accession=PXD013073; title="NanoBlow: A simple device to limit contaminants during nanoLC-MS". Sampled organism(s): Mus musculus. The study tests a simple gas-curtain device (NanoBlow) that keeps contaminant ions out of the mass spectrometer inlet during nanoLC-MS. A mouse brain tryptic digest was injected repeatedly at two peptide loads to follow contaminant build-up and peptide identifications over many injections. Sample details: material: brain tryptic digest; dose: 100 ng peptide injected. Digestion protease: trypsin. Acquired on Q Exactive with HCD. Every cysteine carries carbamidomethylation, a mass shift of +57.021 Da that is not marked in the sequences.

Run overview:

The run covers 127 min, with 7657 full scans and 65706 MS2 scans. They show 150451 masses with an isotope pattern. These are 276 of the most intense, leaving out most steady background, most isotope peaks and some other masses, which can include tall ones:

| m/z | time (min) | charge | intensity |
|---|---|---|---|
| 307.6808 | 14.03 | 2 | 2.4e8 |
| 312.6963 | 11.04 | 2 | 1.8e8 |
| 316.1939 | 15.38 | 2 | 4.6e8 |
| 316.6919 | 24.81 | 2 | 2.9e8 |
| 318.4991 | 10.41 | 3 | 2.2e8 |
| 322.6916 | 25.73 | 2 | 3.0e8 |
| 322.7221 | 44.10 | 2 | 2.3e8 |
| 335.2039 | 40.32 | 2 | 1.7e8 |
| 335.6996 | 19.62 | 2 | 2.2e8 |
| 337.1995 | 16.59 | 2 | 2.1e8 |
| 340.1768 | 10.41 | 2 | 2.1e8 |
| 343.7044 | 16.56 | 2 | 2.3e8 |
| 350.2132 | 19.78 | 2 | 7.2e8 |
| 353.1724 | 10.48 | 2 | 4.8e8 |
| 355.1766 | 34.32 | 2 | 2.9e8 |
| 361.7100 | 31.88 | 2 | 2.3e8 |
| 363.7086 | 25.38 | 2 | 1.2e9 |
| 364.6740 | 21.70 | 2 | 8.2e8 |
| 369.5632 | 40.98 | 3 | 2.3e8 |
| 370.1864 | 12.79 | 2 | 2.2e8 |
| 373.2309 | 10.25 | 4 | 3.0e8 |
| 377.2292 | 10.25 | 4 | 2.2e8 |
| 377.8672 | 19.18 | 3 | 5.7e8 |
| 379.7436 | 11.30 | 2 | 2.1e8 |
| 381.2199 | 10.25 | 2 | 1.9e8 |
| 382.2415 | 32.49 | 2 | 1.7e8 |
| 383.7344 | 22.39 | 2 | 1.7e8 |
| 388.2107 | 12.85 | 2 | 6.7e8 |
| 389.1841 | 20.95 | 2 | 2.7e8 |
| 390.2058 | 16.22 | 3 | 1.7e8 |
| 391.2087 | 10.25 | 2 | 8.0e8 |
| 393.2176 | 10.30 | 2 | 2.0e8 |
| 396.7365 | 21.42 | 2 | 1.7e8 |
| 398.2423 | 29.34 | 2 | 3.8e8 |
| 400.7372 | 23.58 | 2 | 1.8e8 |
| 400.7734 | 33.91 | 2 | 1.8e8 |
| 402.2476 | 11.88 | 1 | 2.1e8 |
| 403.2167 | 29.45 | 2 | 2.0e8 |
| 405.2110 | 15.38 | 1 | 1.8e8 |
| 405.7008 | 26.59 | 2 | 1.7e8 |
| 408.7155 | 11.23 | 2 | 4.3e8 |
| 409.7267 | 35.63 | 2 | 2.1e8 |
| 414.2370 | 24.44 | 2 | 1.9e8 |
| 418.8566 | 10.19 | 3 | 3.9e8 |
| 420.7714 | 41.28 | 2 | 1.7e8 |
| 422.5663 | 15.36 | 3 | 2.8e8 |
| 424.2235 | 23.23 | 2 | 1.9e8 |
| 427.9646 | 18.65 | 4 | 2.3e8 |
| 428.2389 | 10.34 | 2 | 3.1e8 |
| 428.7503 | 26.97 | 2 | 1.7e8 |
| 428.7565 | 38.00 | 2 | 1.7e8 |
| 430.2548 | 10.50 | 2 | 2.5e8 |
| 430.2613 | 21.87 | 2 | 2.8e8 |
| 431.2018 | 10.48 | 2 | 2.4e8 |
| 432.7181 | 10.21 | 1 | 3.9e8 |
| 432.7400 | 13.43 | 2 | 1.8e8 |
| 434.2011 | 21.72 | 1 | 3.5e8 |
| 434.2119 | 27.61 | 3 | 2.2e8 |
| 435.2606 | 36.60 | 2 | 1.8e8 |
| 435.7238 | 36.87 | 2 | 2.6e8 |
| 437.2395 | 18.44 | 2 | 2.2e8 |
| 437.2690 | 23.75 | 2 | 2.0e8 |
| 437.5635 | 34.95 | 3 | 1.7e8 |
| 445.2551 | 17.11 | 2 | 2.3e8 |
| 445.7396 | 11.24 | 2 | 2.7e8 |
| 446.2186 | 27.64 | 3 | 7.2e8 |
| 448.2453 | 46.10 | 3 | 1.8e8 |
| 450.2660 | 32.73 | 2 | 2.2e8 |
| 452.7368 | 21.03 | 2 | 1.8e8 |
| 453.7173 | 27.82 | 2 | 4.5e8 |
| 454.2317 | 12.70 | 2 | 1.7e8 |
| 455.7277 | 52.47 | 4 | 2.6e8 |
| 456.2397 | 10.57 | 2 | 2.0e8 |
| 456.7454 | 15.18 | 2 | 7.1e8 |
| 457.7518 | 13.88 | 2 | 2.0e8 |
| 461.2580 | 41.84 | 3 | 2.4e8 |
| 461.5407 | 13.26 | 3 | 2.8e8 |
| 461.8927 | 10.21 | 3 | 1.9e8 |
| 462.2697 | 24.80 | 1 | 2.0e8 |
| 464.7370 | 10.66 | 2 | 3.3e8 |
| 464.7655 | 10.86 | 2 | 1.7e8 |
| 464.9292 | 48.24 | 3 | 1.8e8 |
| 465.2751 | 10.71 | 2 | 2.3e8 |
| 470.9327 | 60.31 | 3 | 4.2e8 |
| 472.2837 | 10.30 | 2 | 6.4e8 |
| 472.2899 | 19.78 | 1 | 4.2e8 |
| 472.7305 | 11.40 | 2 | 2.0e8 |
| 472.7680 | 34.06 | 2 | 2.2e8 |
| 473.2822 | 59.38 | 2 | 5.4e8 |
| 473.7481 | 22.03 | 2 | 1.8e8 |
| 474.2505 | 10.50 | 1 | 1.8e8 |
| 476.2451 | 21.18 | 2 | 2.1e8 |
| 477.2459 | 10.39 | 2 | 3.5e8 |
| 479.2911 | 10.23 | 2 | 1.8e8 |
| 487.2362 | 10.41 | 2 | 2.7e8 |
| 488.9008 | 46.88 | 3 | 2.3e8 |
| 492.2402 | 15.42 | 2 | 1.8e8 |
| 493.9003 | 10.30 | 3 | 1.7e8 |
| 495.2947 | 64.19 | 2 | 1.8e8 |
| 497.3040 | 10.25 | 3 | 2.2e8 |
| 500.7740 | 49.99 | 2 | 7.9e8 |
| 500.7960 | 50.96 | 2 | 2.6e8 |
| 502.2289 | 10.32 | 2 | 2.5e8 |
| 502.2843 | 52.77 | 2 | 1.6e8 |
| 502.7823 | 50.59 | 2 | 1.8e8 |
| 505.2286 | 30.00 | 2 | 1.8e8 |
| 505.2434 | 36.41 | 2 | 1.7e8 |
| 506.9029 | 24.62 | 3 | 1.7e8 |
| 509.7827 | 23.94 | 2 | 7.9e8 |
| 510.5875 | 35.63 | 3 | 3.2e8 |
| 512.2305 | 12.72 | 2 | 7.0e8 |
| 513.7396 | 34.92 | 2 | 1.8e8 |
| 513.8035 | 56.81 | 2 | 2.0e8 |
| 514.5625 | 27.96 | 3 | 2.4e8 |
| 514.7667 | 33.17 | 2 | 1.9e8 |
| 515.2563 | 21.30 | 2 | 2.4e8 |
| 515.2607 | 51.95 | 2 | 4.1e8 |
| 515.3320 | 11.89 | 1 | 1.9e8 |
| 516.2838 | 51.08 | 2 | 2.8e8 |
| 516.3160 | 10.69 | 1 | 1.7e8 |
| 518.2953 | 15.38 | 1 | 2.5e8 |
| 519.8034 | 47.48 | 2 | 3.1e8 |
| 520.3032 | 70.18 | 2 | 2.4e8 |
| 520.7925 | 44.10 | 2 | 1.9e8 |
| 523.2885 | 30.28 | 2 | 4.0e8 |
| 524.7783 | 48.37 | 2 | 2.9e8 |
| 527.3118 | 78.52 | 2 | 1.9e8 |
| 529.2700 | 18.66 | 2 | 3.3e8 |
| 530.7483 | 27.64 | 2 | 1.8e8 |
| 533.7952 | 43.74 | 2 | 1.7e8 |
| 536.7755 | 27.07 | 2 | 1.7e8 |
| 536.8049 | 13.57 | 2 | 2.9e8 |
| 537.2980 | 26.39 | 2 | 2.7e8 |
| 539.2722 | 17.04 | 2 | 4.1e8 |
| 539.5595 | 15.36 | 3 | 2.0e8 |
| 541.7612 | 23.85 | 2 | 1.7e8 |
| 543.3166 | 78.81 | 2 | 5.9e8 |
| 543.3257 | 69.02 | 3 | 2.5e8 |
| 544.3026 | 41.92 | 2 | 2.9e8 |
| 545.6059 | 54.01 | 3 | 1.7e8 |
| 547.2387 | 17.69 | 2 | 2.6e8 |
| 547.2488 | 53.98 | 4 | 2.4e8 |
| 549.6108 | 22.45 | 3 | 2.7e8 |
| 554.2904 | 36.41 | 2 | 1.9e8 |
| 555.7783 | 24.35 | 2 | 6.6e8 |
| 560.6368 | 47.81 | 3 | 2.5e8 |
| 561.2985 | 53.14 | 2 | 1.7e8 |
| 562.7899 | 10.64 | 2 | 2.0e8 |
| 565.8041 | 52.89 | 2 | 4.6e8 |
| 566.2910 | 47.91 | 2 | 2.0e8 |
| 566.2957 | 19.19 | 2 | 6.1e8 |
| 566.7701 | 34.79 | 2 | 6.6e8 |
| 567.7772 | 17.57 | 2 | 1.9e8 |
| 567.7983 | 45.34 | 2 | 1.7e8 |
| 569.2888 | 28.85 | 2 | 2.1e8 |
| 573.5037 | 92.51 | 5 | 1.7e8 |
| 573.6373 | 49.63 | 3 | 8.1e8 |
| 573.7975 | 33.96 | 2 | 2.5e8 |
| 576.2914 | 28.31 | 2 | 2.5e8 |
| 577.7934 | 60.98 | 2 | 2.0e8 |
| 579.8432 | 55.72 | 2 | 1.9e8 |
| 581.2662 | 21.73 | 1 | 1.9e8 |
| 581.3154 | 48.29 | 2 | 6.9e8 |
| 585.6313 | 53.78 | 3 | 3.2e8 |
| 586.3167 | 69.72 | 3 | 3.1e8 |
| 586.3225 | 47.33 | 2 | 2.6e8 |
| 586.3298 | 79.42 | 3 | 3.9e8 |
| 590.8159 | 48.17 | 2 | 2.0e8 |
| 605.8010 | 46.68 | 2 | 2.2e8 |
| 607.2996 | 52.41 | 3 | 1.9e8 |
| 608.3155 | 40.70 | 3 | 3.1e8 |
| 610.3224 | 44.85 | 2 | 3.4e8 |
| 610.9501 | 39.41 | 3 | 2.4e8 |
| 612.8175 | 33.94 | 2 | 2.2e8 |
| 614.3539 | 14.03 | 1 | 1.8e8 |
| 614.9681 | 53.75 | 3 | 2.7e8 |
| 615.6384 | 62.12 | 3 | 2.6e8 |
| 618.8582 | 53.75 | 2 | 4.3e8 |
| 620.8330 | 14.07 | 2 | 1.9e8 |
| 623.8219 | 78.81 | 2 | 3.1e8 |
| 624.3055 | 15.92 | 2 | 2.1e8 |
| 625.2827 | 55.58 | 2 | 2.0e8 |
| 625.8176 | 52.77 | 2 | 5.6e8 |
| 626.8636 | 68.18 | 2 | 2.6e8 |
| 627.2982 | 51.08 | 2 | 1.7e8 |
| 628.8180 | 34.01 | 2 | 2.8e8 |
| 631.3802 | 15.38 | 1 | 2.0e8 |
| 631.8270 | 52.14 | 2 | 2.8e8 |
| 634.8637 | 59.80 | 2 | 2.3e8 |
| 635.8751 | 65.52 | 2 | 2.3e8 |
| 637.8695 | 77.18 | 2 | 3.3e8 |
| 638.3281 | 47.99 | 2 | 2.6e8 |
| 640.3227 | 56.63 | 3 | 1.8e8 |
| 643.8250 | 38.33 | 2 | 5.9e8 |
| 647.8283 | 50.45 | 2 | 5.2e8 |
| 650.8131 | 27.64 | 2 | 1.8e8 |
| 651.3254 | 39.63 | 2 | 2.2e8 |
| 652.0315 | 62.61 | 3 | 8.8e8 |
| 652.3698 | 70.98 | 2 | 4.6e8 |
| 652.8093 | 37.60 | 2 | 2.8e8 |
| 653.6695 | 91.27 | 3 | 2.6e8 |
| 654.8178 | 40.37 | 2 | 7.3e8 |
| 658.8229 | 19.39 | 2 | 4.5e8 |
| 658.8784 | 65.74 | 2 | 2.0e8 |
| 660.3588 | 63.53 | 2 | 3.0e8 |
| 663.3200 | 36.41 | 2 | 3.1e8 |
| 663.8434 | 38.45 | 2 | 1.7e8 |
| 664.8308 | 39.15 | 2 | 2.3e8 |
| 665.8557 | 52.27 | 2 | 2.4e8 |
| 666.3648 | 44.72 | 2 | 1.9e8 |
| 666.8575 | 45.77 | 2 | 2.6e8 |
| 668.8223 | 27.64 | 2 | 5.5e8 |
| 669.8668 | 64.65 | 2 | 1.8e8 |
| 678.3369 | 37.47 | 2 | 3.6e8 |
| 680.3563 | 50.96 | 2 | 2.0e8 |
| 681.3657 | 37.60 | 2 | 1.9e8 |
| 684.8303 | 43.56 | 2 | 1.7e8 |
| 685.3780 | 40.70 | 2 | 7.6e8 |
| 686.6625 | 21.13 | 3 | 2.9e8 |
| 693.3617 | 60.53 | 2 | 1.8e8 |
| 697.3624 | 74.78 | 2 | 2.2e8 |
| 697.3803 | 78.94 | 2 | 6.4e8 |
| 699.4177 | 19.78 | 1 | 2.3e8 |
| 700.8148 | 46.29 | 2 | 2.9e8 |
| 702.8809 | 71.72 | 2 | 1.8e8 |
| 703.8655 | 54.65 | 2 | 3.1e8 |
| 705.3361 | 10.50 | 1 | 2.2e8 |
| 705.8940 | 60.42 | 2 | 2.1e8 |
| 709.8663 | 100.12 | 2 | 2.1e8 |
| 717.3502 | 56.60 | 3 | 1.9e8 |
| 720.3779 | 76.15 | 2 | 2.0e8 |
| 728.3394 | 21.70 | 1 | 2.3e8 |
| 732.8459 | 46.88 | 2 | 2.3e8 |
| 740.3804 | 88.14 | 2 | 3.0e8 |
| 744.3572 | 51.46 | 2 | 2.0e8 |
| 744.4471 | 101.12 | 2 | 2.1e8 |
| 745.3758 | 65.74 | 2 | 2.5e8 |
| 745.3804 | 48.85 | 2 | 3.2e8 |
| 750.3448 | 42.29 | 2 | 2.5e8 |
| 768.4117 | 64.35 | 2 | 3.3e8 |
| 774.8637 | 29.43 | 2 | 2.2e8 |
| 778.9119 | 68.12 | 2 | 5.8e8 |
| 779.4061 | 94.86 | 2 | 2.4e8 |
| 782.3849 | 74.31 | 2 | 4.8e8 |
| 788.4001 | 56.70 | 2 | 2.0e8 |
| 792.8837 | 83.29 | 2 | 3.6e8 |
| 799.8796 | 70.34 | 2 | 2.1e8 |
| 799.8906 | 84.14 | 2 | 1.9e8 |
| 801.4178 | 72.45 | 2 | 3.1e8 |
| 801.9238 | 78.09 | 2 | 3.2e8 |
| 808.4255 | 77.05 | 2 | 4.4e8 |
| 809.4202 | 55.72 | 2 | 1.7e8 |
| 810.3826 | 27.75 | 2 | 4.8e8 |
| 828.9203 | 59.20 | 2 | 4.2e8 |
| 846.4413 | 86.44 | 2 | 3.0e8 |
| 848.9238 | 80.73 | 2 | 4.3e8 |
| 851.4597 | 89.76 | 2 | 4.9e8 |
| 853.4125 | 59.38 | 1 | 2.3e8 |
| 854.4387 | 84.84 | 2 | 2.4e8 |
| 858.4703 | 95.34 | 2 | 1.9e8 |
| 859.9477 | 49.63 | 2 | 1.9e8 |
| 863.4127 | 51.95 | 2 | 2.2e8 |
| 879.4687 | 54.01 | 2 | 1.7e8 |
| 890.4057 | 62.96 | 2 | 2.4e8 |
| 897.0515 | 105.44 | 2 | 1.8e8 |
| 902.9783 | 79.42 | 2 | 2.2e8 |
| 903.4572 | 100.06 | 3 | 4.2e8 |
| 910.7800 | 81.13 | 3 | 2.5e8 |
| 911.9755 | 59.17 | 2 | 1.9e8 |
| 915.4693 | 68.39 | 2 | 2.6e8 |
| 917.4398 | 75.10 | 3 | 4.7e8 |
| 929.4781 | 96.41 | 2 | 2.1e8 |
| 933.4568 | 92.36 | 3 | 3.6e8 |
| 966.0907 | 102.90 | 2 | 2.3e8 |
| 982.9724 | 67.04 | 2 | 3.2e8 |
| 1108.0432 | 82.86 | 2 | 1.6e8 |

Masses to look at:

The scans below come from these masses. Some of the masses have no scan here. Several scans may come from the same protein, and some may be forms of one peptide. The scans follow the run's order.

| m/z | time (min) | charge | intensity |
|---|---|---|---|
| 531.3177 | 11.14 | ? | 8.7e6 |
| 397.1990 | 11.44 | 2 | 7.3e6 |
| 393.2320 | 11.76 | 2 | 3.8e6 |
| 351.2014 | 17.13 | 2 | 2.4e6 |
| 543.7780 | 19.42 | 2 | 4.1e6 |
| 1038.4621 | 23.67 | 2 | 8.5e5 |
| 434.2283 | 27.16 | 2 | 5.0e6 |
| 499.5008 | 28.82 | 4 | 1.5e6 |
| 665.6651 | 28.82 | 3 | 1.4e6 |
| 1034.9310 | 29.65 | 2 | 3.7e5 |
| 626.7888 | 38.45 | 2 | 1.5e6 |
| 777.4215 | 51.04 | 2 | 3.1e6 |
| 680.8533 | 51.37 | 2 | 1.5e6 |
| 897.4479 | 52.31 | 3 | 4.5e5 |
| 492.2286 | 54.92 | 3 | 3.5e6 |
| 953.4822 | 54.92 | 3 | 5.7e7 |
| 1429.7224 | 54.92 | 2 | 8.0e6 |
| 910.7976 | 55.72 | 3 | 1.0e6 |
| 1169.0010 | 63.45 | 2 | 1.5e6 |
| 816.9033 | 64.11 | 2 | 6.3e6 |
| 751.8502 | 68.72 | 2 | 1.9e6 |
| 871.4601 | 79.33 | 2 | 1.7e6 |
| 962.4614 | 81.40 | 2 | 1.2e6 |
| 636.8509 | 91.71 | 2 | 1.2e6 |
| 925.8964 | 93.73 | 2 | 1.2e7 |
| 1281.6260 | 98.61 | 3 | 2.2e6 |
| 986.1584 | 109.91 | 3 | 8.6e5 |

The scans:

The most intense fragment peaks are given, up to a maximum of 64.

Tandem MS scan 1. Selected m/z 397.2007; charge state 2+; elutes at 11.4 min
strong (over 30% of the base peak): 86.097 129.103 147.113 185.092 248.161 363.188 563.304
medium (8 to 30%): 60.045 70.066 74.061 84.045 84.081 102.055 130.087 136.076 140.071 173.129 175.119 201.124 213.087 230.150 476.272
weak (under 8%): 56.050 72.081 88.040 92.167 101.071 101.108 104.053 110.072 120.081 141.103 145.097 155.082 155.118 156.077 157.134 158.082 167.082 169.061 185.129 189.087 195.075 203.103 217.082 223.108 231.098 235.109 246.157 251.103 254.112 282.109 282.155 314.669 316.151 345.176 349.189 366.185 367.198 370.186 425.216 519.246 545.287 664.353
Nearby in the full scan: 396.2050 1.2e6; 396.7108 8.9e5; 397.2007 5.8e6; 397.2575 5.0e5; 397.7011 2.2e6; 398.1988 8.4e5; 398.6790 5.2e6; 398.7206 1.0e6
First choice: ETSLDTK (99%)
Interpreted peaks: 147.113 (y1 +K), 248.161 (y2 +T), 363.188 (y3 +D), 476.272 (y4 +L), 563.304 (y5 +S), 282.155 (y5^2+), 664.353 (y6 +T), 231.098 (b2 +ET), 129.103 (y1-H2O), 130.087 (y1-NH3), 230.150 (y2-H2O), 345.176 (y3-H2O), 213.087 (b2-H2O), 102.055 (a1), 203.103 (a2), 173.129 (SL-CO internal), 189.087 (TS internal), 201.124 (SL internal), 217.082 (DT internal), 316.151 (SLD internal), 60.045 (imm(S)), 74.061 (imm(T)), 84.045 (imm(E-H2O)), 84.081 (imm(K-NH3)), 86.097 (imm(L/I)), 88.040 (imm(D)), 101.108 (imm(K))

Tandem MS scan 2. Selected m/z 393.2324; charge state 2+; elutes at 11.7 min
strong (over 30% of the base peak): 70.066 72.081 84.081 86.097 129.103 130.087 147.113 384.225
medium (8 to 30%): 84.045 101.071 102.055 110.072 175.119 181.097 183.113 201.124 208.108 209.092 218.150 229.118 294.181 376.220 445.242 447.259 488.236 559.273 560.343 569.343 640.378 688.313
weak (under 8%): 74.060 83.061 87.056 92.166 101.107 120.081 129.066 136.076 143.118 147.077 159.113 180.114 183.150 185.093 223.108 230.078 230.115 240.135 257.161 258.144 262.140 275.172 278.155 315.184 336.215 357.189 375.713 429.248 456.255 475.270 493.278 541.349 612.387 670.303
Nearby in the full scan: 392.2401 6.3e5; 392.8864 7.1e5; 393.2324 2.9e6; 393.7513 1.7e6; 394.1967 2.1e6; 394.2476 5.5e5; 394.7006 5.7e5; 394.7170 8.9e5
First choice: QPLATQK (99%)
Interpreted peaks: 147.113 (y1 +K), 275.172 (y2 +Q), 376.220 (y3 +T), 447.259 (y4 +A), 560.343 (y5 +L), 129.103 (y1-H2O), 130.087 (y1-NH3), 257.161 (y2-H2O), 258.144 (y2-NH3), 429.248 (y4-H2O), 208.108 (b2-H2O), 209.092 (b2-NH3), 493.278 (b5-H2O), 101.071 (a1), 384.225 (prec-H2O^2+), 230.115 (TQ internal), 70.066 (imm(P)), 74.060 (imm(T)), 84.045 (imm(Q-NH3)), 84.081 (imm(K-NH3)), 86.097 (imm(L/I)), 101.107 (imm(K))

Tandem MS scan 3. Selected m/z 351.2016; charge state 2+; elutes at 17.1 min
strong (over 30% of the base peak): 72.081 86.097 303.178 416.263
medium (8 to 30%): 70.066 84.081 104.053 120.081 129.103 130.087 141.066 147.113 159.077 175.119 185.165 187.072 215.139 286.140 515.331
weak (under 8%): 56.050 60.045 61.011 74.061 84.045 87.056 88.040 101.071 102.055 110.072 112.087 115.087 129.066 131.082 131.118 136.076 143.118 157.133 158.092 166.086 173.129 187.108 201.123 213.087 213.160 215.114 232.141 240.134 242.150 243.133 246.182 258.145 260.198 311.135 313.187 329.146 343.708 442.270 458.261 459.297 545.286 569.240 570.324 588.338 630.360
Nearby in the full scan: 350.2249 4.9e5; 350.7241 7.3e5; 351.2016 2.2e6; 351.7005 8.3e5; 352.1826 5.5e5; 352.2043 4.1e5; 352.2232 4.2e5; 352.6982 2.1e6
First choice: ADVIAGR (99%)
Interpreted peaks: 175.119 (y1 +R), 232.141 (y2 +G), 303.178 (y3 +A), 416.263 (y4 +I), 515.331 (y5 +V), 630.360 (y6 +D), 187.072 (b2 +AD), 286.140 (b3 +V), 158.092 (y1-NH3), 215.114 (y2-NH3), 159.077 (a2), 258.145 (a3), 101.071 (AG-CO internal), 129.066 (AG internal), 185.165 (VI-CO internal), 213.160 (VI internal), 242.150 (IAG internal), 72.081 (imm(V)), 86.097 (imm(L/I)), 88.040 (imm(D)), 112.087 (imm(R-NH3))

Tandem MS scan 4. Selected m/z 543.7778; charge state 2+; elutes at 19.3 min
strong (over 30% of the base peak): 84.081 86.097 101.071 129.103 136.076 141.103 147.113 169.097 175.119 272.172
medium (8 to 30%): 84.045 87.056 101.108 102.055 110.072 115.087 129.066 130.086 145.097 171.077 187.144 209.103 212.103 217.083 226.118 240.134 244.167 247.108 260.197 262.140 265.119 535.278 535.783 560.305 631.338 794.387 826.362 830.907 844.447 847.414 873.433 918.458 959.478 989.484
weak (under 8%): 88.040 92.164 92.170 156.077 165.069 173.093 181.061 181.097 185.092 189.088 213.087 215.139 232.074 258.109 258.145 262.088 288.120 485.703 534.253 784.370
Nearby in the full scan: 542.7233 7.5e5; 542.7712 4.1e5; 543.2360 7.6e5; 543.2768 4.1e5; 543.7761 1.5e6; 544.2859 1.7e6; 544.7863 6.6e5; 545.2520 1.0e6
First choice: PAASEAPSSAAK (99%)
Interpreted peaks: 147.113 (y1 +K), 560.305 (y6), 631.338 (y7 +A), 847.414 (y9 +SE), 918.458 (y10 +A), 989.484 (y11 +A), 169.097 (b2 +PA), 240.134 (b3 +A), 129.103 (y1-H2O), 130.086 (y1-NH3), 141.103 (a2), 288.120 (ASE internal), 84.045 (imm(E-H2O)), 84.081 (imm(K-NH3)), 101.108 (imm(K)), 102.055 (imm(E))

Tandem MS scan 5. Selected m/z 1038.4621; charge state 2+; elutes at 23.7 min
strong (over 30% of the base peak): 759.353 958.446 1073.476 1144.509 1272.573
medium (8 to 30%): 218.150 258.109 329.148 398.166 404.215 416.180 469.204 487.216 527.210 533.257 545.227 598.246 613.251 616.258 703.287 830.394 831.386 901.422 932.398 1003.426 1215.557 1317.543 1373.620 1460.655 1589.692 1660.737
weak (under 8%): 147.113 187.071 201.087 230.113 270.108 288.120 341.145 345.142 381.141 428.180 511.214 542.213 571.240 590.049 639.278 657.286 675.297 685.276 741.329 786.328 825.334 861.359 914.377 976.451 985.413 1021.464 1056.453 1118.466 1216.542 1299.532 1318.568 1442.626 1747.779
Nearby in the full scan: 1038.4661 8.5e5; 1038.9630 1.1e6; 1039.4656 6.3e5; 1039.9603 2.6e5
First choice: AGEASAESTGAADGAAPEEGEAK (99%)
Interpreted peaks: 147.113 (y1 +K), 218.150 (y2 +A), 404.215 (y4 +GE), 533.257 (y5 +E), 759.353 (y7 +PE), 830.394 (y8 +A), 901.422 (y9 +A), 958.446 (y10 +G), 1073.476 (y11 +D), 1144.509 (y12 +A), 1215.557 (y13 +A), 1272.573 (y14 +G), 1373.620 (y15 +T), 1460.655 (y16 +S), 1589.692 (y17 +E), 1660.737 (y18 +A), 1747.779 (y19 +S), 258.109 (b3 +AGE), 329.148 (b4 +A), 416.180 (b5 +S), 487.216 (b6 +A), 616.258 (b7 +E), 703.287 (b8 +S), 861.359 (b10 +TG), 932.398 (b11 +A), 1003.426 (b12 +A), 1118.466 (b13 +D), 1317.543 (b16 +GAA), 1056.453 (y11-NH3), 1442.626 (y16-H2O), 398.166 (b5-H2O), 469.204 (b6-H2O), 598.246 (b7-H2O), 685.276 (b8-H2O), 786.328 (b9-H2O), 914.377 (b11-H2O), 985.413 (b12-H2O), 1299.532 (b16-H2O), 230.113 (a3), 675.297 (a8), 187.071 (GE internal), 201.087 (EA internal), 270.108 (EAS-H2O internal), 288.120 (EAS internal), 345.142 (GEAS internal), 542.213 (PEEGE internal), 613.251 (PEEGEA internal)

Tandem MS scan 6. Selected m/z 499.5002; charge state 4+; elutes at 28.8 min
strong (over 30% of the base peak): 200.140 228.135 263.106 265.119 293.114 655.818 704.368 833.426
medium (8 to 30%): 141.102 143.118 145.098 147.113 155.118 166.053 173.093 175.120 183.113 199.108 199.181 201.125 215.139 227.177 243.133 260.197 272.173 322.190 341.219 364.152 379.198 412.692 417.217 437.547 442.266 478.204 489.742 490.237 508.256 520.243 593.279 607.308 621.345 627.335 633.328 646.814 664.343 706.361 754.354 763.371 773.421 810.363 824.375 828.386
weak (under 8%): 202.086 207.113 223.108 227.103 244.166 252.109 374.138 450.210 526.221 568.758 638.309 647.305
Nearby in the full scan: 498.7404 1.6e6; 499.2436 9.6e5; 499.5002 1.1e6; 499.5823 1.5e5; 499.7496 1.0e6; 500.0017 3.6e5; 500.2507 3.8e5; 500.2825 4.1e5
First choice: NILENTPENHPDHSHLK (99%)
Interpreted peaks: 147.113 (y1 +K), 260.197 (y2 +L), 621.345 (y5 +HSH), 833.426 (y7 +PD), 417.217 (y7^2+), 655.818 (y11^2+), 437.547 (y11^3+), 763.371 (y13^2+ +NT), 228.135 (b2 +NI), 341.219 (b3 +L), 646.814 (y11-H2O^2+), 647.305 (y11-NH3^2+), 754.354 (y13-H2O^2+), 200.140 (a2), 478.204 (PENH internal)

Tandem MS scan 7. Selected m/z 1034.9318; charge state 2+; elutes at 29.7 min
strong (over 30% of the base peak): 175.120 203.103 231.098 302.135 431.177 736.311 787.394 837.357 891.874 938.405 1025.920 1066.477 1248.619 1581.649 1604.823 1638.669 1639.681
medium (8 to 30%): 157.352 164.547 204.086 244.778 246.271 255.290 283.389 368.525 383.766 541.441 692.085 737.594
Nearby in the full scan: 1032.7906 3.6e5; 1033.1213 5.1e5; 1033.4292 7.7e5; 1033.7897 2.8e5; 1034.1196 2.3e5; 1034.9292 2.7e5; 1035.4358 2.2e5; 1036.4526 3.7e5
First choice: TEAEGGDDDLQTTEEDTSR (99%)
Interpreted peaks: 175.120 (y1 +R), 736.311 (y6), 837.357 (y7 +T), 938.405 (y8 +T), 1581.649 (y14), 1638.669 (y15 +G), 231.098 (b2 +TE), 302.135 (b3 +A), 431.177 (b4 +E), 203.103 (a2), 1025.920 (prec-H2O^2+), 1639.681 (y15 iso1)

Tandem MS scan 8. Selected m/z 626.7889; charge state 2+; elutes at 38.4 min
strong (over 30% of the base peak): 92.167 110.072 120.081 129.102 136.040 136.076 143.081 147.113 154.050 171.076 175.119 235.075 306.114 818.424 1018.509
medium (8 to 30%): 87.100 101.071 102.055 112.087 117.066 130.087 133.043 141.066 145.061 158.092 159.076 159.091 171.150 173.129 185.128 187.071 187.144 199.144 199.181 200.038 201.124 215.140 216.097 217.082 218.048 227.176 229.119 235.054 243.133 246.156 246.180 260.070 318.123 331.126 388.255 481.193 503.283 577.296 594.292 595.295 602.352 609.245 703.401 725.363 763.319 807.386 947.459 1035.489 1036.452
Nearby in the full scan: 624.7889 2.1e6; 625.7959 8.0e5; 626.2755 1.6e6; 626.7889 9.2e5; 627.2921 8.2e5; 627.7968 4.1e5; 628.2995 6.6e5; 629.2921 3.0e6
First choice: SM(ox)AEDTVDAAVK (99%)
Interpreted peaks: 147.113 (y1 +K), 246.180 (y2 +V), 388.255 (y4 +AA), 503.283 (y5 +D), 602.352 (y6 +V), 703.401 (y7 +T), 818.424 (y8 +D), 947.459 (y9 +E), 1018.509 (y10 +A), 235.075 (b2 +SM(ox)), 306.114 (b3 +A), 129.102 (y1-H2O), 130.087 (y1-NH3), 171.076 (b2-CH4SO), 102.055 (imm(E))

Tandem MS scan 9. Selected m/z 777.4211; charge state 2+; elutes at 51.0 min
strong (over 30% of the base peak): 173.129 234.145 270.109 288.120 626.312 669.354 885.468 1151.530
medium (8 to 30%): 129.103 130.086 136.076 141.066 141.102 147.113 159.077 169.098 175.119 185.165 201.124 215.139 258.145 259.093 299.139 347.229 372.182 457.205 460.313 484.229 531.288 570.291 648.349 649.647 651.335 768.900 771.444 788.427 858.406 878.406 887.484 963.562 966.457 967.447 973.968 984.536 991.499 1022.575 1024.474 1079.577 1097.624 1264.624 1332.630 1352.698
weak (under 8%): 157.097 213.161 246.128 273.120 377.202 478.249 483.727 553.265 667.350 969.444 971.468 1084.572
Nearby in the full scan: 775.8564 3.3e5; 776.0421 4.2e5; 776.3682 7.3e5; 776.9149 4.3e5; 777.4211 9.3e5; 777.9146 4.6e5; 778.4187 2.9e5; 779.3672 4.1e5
First choice: PSSGQLVPGGVVEEAK (90%)
Interpreted peaks: 147.113 (y1 +K), 788.427 (y8), 885.468 (y9 +P), 984.536 (y10 +V), 1097.624 (y11 +L), 457.205 (b5), 570.291 (b6 +L), 669.354 (b7 +V), 129.103 (y1-H2O), 130.086 (y1-NH3), 201.124 (y2-NH3), 1352.698 (y14-NH3), 553.265 (b6-NH3), 157.097 (a2), 768.900 (prec-NH3^2+), 273.120 (SGQ internal)

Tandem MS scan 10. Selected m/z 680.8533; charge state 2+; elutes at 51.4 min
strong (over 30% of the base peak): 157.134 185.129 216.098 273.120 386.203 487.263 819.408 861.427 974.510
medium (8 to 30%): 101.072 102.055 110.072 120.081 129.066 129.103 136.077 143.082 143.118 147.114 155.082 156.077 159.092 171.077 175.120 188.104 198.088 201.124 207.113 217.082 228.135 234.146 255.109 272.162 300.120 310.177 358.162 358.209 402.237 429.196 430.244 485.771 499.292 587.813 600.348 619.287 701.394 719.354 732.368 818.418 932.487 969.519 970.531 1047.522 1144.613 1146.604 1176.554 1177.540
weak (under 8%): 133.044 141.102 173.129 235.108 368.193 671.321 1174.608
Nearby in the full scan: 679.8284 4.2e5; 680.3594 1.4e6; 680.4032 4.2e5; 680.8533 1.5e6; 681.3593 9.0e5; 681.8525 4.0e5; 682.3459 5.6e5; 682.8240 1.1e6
First choice: AIEDISLGCPASK (90%)
Interpreted peaks: 147.114 (y1 +K), 234.146 (y2 +S), 402.237 (y4 +PA), 619.287 (y6 +GC), 732.368 (y7 +L), 819.408 (y8 +S), 932.487 (y9 +I), 1047.522 (y10 +D), 1176.554 (y11 +E), 185.129 (b2 +AI), 429.196 (b4 +ED), 129.103 (y1-H2O), 157.134 (a2), 358.162 (IED internal), 102.055 (imm(E)), 133.044 (imm(C(cam)))

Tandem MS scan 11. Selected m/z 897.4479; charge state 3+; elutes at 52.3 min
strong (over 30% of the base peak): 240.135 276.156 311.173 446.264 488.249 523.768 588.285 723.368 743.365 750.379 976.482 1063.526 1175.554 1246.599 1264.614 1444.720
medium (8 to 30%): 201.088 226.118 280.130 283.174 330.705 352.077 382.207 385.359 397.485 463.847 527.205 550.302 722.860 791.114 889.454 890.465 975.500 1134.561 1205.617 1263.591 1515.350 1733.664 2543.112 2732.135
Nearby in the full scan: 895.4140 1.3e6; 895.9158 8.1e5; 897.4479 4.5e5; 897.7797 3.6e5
First choice: APAAPAAAEPQAEAPAAAASSEQSVAVKE (98%)
Interpreted peaks: 276.156 (y2 +KE), 446.264 (y4 +AV), 889.454 (y8), 976.482 (y9 +S), 1063.526 (y10 +S), 1134.561 (y11 +A), 1205.617 (y12 +A), 1444.720 (y15 +PAA), 722.860 (y15^2+), 240.135 (b3 +APA), 311.173 (b4 +A), 550.302 (b7 +PAA), 750.379 (b9 +AE), 975.500 (b11 +PQ), 1175.554 (b13 +AE), 1246.599 (b14 +A), 283.174 (a4), 201.088 (AE internal), 226.118 (PQ internal), 382.207 (PAAAA internal), 890.465 (y8 iso1)

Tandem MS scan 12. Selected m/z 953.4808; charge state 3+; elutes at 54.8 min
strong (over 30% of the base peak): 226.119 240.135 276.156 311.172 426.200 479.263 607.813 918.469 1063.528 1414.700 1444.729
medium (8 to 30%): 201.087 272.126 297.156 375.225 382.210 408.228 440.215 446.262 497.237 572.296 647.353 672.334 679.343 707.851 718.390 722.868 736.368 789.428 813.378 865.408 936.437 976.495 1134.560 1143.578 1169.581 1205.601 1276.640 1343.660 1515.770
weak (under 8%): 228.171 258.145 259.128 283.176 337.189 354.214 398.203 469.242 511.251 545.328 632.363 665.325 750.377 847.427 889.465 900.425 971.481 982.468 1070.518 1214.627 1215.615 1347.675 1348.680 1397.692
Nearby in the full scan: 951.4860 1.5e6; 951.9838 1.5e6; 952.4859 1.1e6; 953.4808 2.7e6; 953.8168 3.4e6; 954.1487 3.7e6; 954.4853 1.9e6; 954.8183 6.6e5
Compared with scan 11, the neutral mass is about 168.10 Da heavier. The peaks in common include that scan's y4, y8, y9, y10, y11, y12, y15 and y15^2+. Moved by the same mass: that scan's b4 to 479.263 (b6 here), b7 to 718.390 (b9 here), b9 to 918.469 (b11 here), b11 to 1143.578 (b13 here), b13 to 1343.660 (b15 here).
First choice: APAPAAPAAAEPQAEAPAAAASSEQSVAVKE (95%)
Interpreted peaks: 276.156 (y2 +KE), 375.225 (y3 +V), 446.262 (y4 +A), 545.328 (y5 +V), 632.363 (y6 +S), 889.465 (y8 +EQ), 976.495 (y9 +S), 1063.528 (y10 +S), 1134.560 (y11 +A), 1205.601 (y12 +A), 1276.640 (y13 +A), 1347.675 (y14 +A), 1444.729 (y15 +P), 722.868 (y15^2+), 1515.770 (y16 +A), 240.135 (b3 +APA), 337.189 (b4 +P), 408.228 (b5 +A), 479.263 (b6 +A), 647.353 (b8 +PA), 718.390 (b9 +A), 789.428 (b10 +A), 918.469 (b11 +E), 1143.578 (b13 +PQ), 1214.627 (b14 +A), 1343.660 (b15 +E), 1414.700 (b16 +A), 258.145 (y2-H2O), 259.128 (y2-NH3), 201.087 (AE internal), 226.119 (PQ internal), 228.171 (VK internal), 272.126 (AAE internal), 297.156 (PQA internal), 311.172 (APAA internal), 382.210 (PAAAA internal), 426.200 (AEPQ internal), 440.215 (PAAAE internal), 469.242 (PAAAAS internal), 497.237 (PQAEA internal), 1348.680 (y14 iso1)

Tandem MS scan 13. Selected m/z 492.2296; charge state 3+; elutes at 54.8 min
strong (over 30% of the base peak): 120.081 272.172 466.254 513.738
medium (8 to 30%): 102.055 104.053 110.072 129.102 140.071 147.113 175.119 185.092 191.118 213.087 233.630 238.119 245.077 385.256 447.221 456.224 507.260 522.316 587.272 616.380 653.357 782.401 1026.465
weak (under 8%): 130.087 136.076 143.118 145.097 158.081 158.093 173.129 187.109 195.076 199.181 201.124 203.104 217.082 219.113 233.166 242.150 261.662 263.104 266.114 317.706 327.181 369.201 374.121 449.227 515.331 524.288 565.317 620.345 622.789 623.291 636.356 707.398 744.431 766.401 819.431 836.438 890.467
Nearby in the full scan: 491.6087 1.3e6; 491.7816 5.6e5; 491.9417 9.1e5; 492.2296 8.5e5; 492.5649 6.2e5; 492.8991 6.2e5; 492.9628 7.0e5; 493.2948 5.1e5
First choice: ETAFDEEMHLPR (99%)
Interpreted peaks: 175.119 (y1 +R), 272.172 (y2 +P), 385.256 (y3 +L), 522.316 (y4 +H), 261.662 (y4^2+), 653.357 (y5 +M), 327.181 (y5^2+), 782.401 (y6 +E), 456.224 (y7^2+ +E), 1026.465 (y8 +D), 513.738 (y8^2+), 587.272 (y9^2+ +F), 622.789 (y10^2+ +A), 158.093 (y1-NH3), 447.221 (y7-H2O^2+), 213.087 (b2-H2O), 102.055 (a1), 203.104 (a2), 191.118 (AF-CO internal), 217.082 (DE-CO internal), 219.113 (AF internal), 245.077 (DE internal), 263.104 (FD internal), 374.121 (DEE internal), 104.053 (imm(M)), 110.072 (imm(H)), 120.081 (imm(F)), 623.291 (y10^2+ iso1)

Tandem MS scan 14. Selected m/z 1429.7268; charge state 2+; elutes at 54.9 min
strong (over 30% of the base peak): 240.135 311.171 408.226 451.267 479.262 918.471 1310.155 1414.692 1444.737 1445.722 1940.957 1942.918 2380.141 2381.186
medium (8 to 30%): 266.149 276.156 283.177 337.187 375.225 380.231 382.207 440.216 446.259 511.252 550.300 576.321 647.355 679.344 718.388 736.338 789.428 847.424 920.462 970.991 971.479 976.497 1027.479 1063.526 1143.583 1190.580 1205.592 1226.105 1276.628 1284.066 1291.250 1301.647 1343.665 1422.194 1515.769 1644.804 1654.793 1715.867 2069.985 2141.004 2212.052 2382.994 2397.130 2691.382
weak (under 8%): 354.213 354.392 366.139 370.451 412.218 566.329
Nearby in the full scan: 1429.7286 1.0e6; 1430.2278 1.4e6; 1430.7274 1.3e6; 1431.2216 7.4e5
Same neutral mass as scan 12, at another charge and at about the same time. Shared peaks include that scan's y3, y4, y9, y10, y12, y13, y15 and y16.
First choice: APAPAAPAAAEPQAEAPAAAASSEQSVAVKE (99%)
Interpreted peaks: 276.156 (y2 +KE), 375.225 (y3 +V), 446.259 (y4 +A), 976.497 (y9), 1063.526 (y10 +S), 1205.592 (y12 +AA), 1276.628 (y13 +A), 1444.737 (y15 +PA), 1515.769 (y16 +A), 1644.804 (y17 +E), 1715.867 (y18 +A), 1940.957 (y20 +PQ), 970.991 (y20^2+), 2069.985 (y21 +E), 2141.004 (y22 +A), 2212.052 (y23 +A), 2380.141 (y25 +PA), 1190.580 (y25^2+), 1226.105 (y26^2+ +A), 1310.155 (y28^2+ +PA), 240.135 (b3 +APA), 337.187 (b4 +P), 408.226 (b5 +A), 479.262 (b6 +A), 576.321 (b7 +P), 647.355 (b8 +A), 718.388 (b9 +A), 789.428 (b10 +A), 918.471 (b11 +E), 1143.583 (b13 +PQ), 1343.665 (b15 +AE), 1414.692 (b16 +A), 1301.647 (y28-NH3^2+), 380.231 (a5), 451.267 (a6), 266.149 (PAP internal), 311.171 (APAA internal), 382.207 (PAAAA internal), 440.216 (PAAAE internal)

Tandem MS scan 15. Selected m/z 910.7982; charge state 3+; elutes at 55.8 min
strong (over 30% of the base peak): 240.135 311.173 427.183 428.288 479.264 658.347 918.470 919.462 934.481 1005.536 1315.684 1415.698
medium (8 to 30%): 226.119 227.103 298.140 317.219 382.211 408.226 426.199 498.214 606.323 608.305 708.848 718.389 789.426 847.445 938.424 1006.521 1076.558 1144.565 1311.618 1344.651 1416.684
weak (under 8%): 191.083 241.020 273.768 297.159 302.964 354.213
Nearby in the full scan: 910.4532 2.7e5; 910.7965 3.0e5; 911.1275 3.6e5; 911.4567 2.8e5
Relative to scan 12, the neutral mass is about 128.05 Da lighter. Recurring here: scan 12's b3, b5, b6, b9, b10 and b11.
First choice: APAPAAPAAAEPQ(deam)AEAPAAAASSEQSVAVK (80%); alternatively APAPAAPAAAEPQAEAPAAAASSEQSVAVK isolated at M+1 (5%)
Interpreted peaks (first sequence): 317.219 (y3 +AVK), 847.445 (y8), 934.481 (y9 +S), 1005.536 (y10 +A), 1076.558 (y11 +A), 1315.684 (y14 +PAA), 658.347 (y14^2+), 240.135 (b3 +APA), 408.226 (b5 +PA), 479.264 (b6 +A), 718.389 (b9 +PAA), 789.426 (b10 +A), 918.470 (b11 +E), 1144.565 (b13 +PQ(deam)), 1344.651 (b15 +AE), 1415.698 (b16 +A), 227.103 (EP internal), 298.140 (AEP internal), 311.173 (APAA internal), 382.211 (PAAAA internal), 427.183 (AEPQ(deam) internal)

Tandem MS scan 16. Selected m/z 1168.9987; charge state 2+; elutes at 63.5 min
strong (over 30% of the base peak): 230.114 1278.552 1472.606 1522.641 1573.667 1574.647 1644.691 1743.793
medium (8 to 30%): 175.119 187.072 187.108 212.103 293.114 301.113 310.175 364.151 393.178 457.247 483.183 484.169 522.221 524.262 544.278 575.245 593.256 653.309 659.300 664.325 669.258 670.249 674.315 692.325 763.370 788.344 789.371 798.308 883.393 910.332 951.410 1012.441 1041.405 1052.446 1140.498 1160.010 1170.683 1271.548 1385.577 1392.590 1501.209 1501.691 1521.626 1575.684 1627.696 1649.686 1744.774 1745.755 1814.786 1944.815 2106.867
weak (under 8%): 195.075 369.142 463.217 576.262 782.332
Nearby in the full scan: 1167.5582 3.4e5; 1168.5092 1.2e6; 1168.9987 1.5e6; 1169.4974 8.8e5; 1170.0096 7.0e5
First choice: TQYEAVATSNMQETEEWYR isolated at M+1 (90%)
Interpreted peaks: 175.119 (y1 +R), 524.262 (y3 +WY), 653.309 (y4 +E), 782.332 (y5 +E), 883.393 (y6 +T), 1012.441 (y7 +E), 1140.498 (y8 +Q), 1271.548 (y9 +M), 1385.577 (y10 +N), 1472.606 (y11 +S), 1573.667 (y12 +T), 1644.691 (y13 +A), 1743.793 (y14 +V), 1814.786 (y15 +A), 2106.867 (y17 +YE), 230.114 (b2 +TQ), 393.178 (b3 +Y), 522.221 (b4 +E), 593.256 (b5 +A), 692.325 (b6 +V), 763.370 (b7 +A), 1627.696 (y13-NH3), 212.103 (b2-H2O), 575.245 (b5-H2O), 674.315 (b6-H2O), 1160.010 (prec-NH3^2+), 293.114 (YE internal), 364.151 (YEA internal), 463.217 (YEAV internal)

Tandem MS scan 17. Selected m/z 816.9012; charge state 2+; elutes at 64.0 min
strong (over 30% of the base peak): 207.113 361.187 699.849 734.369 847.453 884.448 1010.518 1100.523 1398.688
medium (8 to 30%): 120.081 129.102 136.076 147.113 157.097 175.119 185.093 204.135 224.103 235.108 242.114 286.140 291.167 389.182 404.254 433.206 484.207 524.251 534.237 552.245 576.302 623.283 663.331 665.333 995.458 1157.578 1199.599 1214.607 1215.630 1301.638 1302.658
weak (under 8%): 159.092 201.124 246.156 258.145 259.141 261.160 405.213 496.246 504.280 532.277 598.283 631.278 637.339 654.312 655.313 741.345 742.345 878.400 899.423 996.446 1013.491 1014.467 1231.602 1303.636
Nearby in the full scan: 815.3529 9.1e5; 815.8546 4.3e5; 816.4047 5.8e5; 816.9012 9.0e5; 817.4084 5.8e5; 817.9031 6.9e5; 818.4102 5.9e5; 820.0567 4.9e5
First choice: YAPSGFYIASGDISGK (99%)
Interpreted peaks: 147.113 (y1 +K), 204.135 (y2 +G), 291.167 (y3 +S), 404.254 (y4 +I), 576.302 (y6 +GD), 663.331 (y7 +S), 734.369 (y8 +A), 847.453 (y9 +I), 1010.518 (y10 +Y), 1157.578 (y11 +F), 1214.607 (y12 +G), 1301.638 (y13 +S), 1398.688 (y14 +P), 699.849 (y14^2+), 235.108 (b2 +YA), 623.283 (b6), 899.423 (b8 +YI), 129.102 (y1-H2O), 207.113 (a2), 157.097 (PS-CO internal), 185.093 (PS internal), 201.124 (IS internal), 224.103 (PSG-H2O internal), 242.114 (PSG internal), 258.145 (ISG internal), 286.140 (GDI internal), 389.182 (PSGF internal), 552.245 (PSGFY internal), 665.333 (PSGFYI internal), 120.081 (imm(F)), 136.076 (imm(Y))

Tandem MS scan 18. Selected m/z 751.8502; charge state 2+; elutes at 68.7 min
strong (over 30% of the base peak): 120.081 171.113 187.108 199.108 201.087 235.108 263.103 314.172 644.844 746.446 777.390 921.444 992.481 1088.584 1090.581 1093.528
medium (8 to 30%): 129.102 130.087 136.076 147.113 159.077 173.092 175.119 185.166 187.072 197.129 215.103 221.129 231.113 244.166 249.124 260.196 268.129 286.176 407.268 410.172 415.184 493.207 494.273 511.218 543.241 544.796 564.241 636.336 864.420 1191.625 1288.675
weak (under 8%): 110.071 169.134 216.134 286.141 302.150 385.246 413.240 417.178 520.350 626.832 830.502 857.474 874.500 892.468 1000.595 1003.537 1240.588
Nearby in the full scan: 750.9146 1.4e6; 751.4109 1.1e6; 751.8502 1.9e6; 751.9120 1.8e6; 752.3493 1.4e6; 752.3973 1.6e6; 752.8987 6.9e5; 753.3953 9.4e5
First choice: DFFTAGSPGETAFR (99%)
Interpreted peaks: 175.119 (y1 +R), 494.273 (y4 +TAF), 777.390 (y7 +PGE), 864.420 (y8 +S), 921.444 (y9 +G), 992.481 (y10 +A), 1093.528 (y11 +T), 1240.588 (y12 +F), 263.103 (b2 +DF), 410.172 (b3 +F), 511.218 (b4 +T), 493.207 (b4-H2O), 564.241 (b5-H2O), 235.108 (a2), 120.081 (imm(F))
Looks chimeric with: DVPTSEQPELFLK, charge 2, m/z 751.89; its peaks: 147.113 (y1), 215.103 (b2), 260.196 (y2), 407.268 (y3), 520.350 (y4), 746.446 (y6), 874.500 (y7), 1090.581 (y9), 1191.625 (y10), 1288.675 (y11)

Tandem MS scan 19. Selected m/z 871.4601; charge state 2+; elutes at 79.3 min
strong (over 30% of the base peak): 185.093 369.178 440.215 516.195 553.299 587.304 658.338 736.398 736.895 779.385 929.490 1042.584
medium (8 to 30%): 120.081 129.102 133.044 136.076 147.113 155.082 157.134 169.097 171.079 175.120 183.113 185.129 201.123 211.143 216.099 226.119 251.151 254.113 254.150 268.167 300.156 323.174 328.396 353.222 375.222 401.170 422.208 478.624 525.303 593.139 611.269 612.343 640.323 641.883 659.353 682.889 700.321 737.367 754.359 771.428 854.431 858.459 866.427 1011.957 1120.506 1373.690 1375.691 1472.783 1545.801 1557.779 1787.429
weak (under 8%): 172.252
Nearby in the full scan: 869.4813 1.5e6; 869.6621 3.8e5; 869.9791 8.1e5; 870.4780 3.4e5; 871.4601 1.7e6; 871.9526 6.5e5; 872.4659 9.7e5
First choice: ALPSSEDLASLAPDLDK (90%)
Interpreted peaks: 147.113 (y1 +K), 375.222 (y3 +LD), 587.304 (y5 +PD), 658.338 (y6 +A), 771.428 (y7 +L), 858.459 (y8 +S), 929.490 (y9 +A), 1042.584 (y10 +L), 1373.690 (y13 +SED), 1557.779 (y15 +PS), 779.385 (y15^2+), 185.129 (b2 +AL), 700.321 (b7), 129.102 (y1-H2O), 640.323 (y6-H2O), 866.427 (b9-H2O), 157.134 (a2), 300.156 (DLA internal), 401.170 (PSSE internal), 516.195 (PSSED internal)

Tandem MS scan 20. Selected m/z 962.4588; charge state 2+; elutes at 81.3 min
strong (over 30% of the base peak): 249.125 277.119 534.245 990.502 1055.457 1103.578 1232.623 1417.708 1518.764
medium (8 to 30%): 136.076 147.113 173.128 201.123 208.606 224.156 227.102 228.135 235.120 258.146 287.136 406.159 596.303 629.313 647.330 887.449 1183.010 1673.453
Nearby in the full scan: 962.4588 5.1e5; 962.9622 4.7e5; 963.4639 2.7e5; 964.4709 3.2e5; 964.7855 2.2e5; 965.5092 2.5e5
First choice: FEETGQELTELLEEEK (99%)
Interpreted peaks: 147.113 (y1 +K), 534.245 (y4 +EEE), 647.330 (y5 +L), 990.502 (y8 +TEL), 1103.578 (y9 +L), 1232.623 (y10 +E), 1417.708 (y12 +GQ), 1518.764 (y13 +T), 277.119 (b2 +FE), 406.159 (b3 +E), 258.146 (y2-H2O), 629.313 (y5-H2O), 249.125 (a2), 287.136 (TGQ internal)

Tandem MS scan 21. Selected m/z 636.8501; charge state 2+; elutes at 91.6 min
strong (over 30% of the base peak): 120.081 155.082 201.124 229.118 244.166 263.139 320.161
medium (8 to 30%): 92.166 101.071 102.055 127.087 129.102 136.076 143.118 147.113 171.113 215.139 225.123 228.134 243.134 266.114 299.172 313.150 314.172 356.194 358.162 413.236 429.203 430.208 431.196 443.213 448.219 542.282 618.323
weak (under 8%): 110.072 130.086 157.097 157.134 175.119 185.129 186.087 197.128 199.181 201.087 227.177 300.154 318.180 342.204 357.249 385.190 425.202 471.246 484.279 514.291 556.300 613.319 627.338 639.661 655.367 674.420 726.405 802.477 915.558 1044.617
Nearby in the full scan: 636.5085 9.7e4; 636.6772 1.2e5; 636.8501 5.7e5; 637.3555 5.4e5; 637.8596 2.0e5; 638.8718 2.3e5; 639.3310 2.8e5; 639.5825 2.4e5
First choice: VEIEAIAVQGPF (99%)
Interpreted peaks: 263.139 (y2 +PF), 320.161 (y3 +G), 448.219 (y4 +Q), 618.323 (y6 +AV), 229.118 (b2 +VE), 342.204 (b3 +I), 471.246 (b4 +E), 542.282 (b5 +A), 655.367 (b6 +I), 726.405 (b7 +A), 430.208 (y4-H2O), 431.196 (y4-NH3), 201.124 (a2), 514.291 (a5), 127.087 (GP-CO internal), 143.118 (AV-CO internal), 155.082 (GP internal), 157.134 (AI-CO internal), 171.113 (AV internal), 185.129 (AI internal), 186.087 (QG internal), 201.087 (EA internal), 215.139 (EI-CO internal), 225.123 (EI-H2O internal), 228.134 (VQ internal), 243.134 (EI internal), 299.172 (AVQ internal), 314.172 (IEA internal), 356.194 (AVQG internal), 443.213 (EIEA internal), 101.071 (imm(Q)), 102.055 (imm(E)), 120.081 (imm(F))

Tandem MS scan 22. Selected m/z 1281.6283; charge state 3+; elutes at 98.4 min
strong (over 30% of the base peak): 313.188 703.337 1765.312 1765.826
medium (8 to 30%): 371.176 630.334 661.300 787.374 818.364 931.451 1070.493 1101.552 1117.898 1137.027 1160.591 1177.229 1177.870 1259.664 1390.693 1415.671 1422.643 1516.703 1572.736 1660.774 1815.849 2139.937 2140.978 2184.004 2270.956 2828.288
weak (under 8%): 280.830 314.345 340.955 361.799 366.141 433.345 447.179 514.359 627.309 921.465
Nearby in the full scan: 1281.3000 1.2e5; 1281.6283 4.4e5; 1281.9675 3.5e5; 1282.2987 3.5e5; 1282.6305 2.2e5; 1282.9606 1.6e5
First choice: unassigned

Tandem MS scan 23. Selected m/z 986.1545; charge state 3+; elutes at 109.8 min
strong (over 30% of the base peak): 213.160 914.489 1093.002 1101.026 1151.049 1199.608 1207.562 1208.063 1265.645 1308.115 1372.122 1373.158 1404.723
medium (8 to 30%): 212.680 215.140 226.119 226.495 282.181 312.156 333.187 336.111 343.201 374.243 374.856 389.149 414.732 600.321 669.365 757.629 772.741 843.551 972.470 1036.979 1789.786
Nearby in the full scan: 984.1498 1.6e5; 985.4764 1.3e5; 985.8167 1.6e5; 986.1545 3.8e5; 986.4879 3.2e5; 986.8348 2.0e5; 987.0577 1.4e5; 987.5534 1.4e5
First choice: VLESIN(deam)VQMDENTLHEILCEVDLNK (35%); alternatively VLESINVQ(deam)MDENTLHEILCEVDLNK (30%); alternatively VLESINVQMDEN(deam)TLHEILCEVDLNK (10%); alternatively VLESINVQMDENTLHEILCEVDLNK isolated at M+1 (5%)
Interpreted peaks (first sequence): 374.243 (y3 +LNK), 1036.979 (y17^2+), 1101.026 (y18^2+ +Q), 1208.063 (y20^2+ +N(deam)V), 1308.115 (y22^2+ +SI), 213.160 (b2 +VL), 972.470 (y8-H2O), 389.149 (CEV internal)

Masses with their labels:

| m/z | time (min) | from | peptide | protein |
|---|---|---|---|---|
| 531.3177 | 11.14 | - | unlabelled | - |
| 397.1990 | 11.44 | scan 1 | ETSLDTK | Gfap |
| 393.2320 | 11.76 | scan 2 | QPLATQK | Map1b |
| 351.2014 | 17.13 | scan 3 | ADVIAGR | Phyhipl |
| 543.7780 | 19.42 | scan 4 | PAASEAPSSAAK | Basp1 |
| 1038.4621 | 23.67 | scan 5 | AGEASAESTGAADGAAPEEGEAK | Basp1 |
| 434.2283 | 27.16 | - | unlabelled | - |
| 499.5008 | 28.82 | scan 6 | NILENTPENHPDHSHLK | Itsn1 |
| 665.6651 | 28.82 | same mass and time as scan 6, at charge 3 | NILENTPENHPDHSHLK | Itsn1 |
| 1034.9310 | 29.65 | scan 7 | TEAEGGDDDLQTTEEDTSR | Spred1 |
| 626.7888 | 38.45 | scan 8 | SM(ox)AEDTVDAAVK | Gpd2 |
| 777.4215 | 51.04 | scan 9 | PSSGQLVPGGVVEEAK | Rida |
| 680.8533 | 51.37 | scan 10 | AIEDISLGCPASK | Spred1 |
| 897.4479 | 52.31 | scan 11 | APAAPAAAEPQAEAPAAAASSEQSVAVKE | Basp1 |
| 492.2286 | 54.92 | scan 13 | ETAFDEEMHLPR | Gprc5b |
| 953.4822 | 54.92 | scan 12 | APAPAAPAAAEPQAEAPAAAASSEQSVAVKE | Basp1 |
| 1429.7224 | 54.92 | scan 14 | APAPAAPAAAEPQAEAPAAAASSEQSVAVKE | Basp1 |
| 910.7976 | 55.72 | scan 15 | APAPAAPAAAEPQ(deam)AEAPAAAASSEQSVAVK (uncertain) | Basp1 |
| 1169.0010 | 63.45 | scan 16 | TQYEAVATSNMQETEEWYR isolated at M+1 | Gfap |
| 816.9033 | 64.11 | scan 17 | YAPSGFYIASGDISGK | Wdr1 |
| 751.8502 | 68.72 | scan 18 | DFFTAGSPGETAFR | Opa1 |
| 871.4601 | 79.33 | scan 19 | ALPSSEDLASLAPDLDK | Opa1 |
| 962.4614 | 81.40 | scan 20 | FEETGQELTELLEEEK | Arl3 |
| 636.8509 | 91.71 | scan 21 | VEIEAIAVQGPF | Rida |
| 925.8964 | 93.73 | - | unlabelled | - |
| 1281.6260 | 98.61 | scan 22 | unlabelled | - |
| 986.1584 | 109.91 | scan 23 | VLESIN(deam)VQMDENTLHEILCEVDLNK (modification uncertain) | Gpd2 |

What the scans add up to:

- Scans 1 and 16: 2 peptides of Glial fibrillary acidic protein (Gfap, P03995). These scans cover residues 237-255 and 388-394 of its 430 residues.
- Scans 4, 5, 11, 12, 14 and 15: 5 peptides of Brain acid soluble protein 1 (Basp1, Q91XV3). These scans cover residues 124-146 and 184-226 of its 226 residues.
- Scans 7 and 10: 2 peptides of Sprouty-related, EVH1 domain-containing protein 1 (Spred1, Q924S8). These scans cover residues 119-150 of its 444 residues.
- Scans 8 and 23: 2 peptides of Glycerol-3-phosphate dehydrogenase, mitochondrial (Gpd2, Q64521). These scans cover residues 442-453 and 651-675 of its 727 residues.
- Scans 9 and 21: 2 peptides of 2-iminobutanoate/2-iminopropanoate deaminase (Rida, P52760). These scans cover residues 41-56 and 121-132 of its 135 residues.
- Scans 18 and 19: 2 peptides of Dynamin-like GTPase OPA1, mitochondrial (Opa1, P58281). These scans cover residues 155-171 and 181-194 of its 960 residues.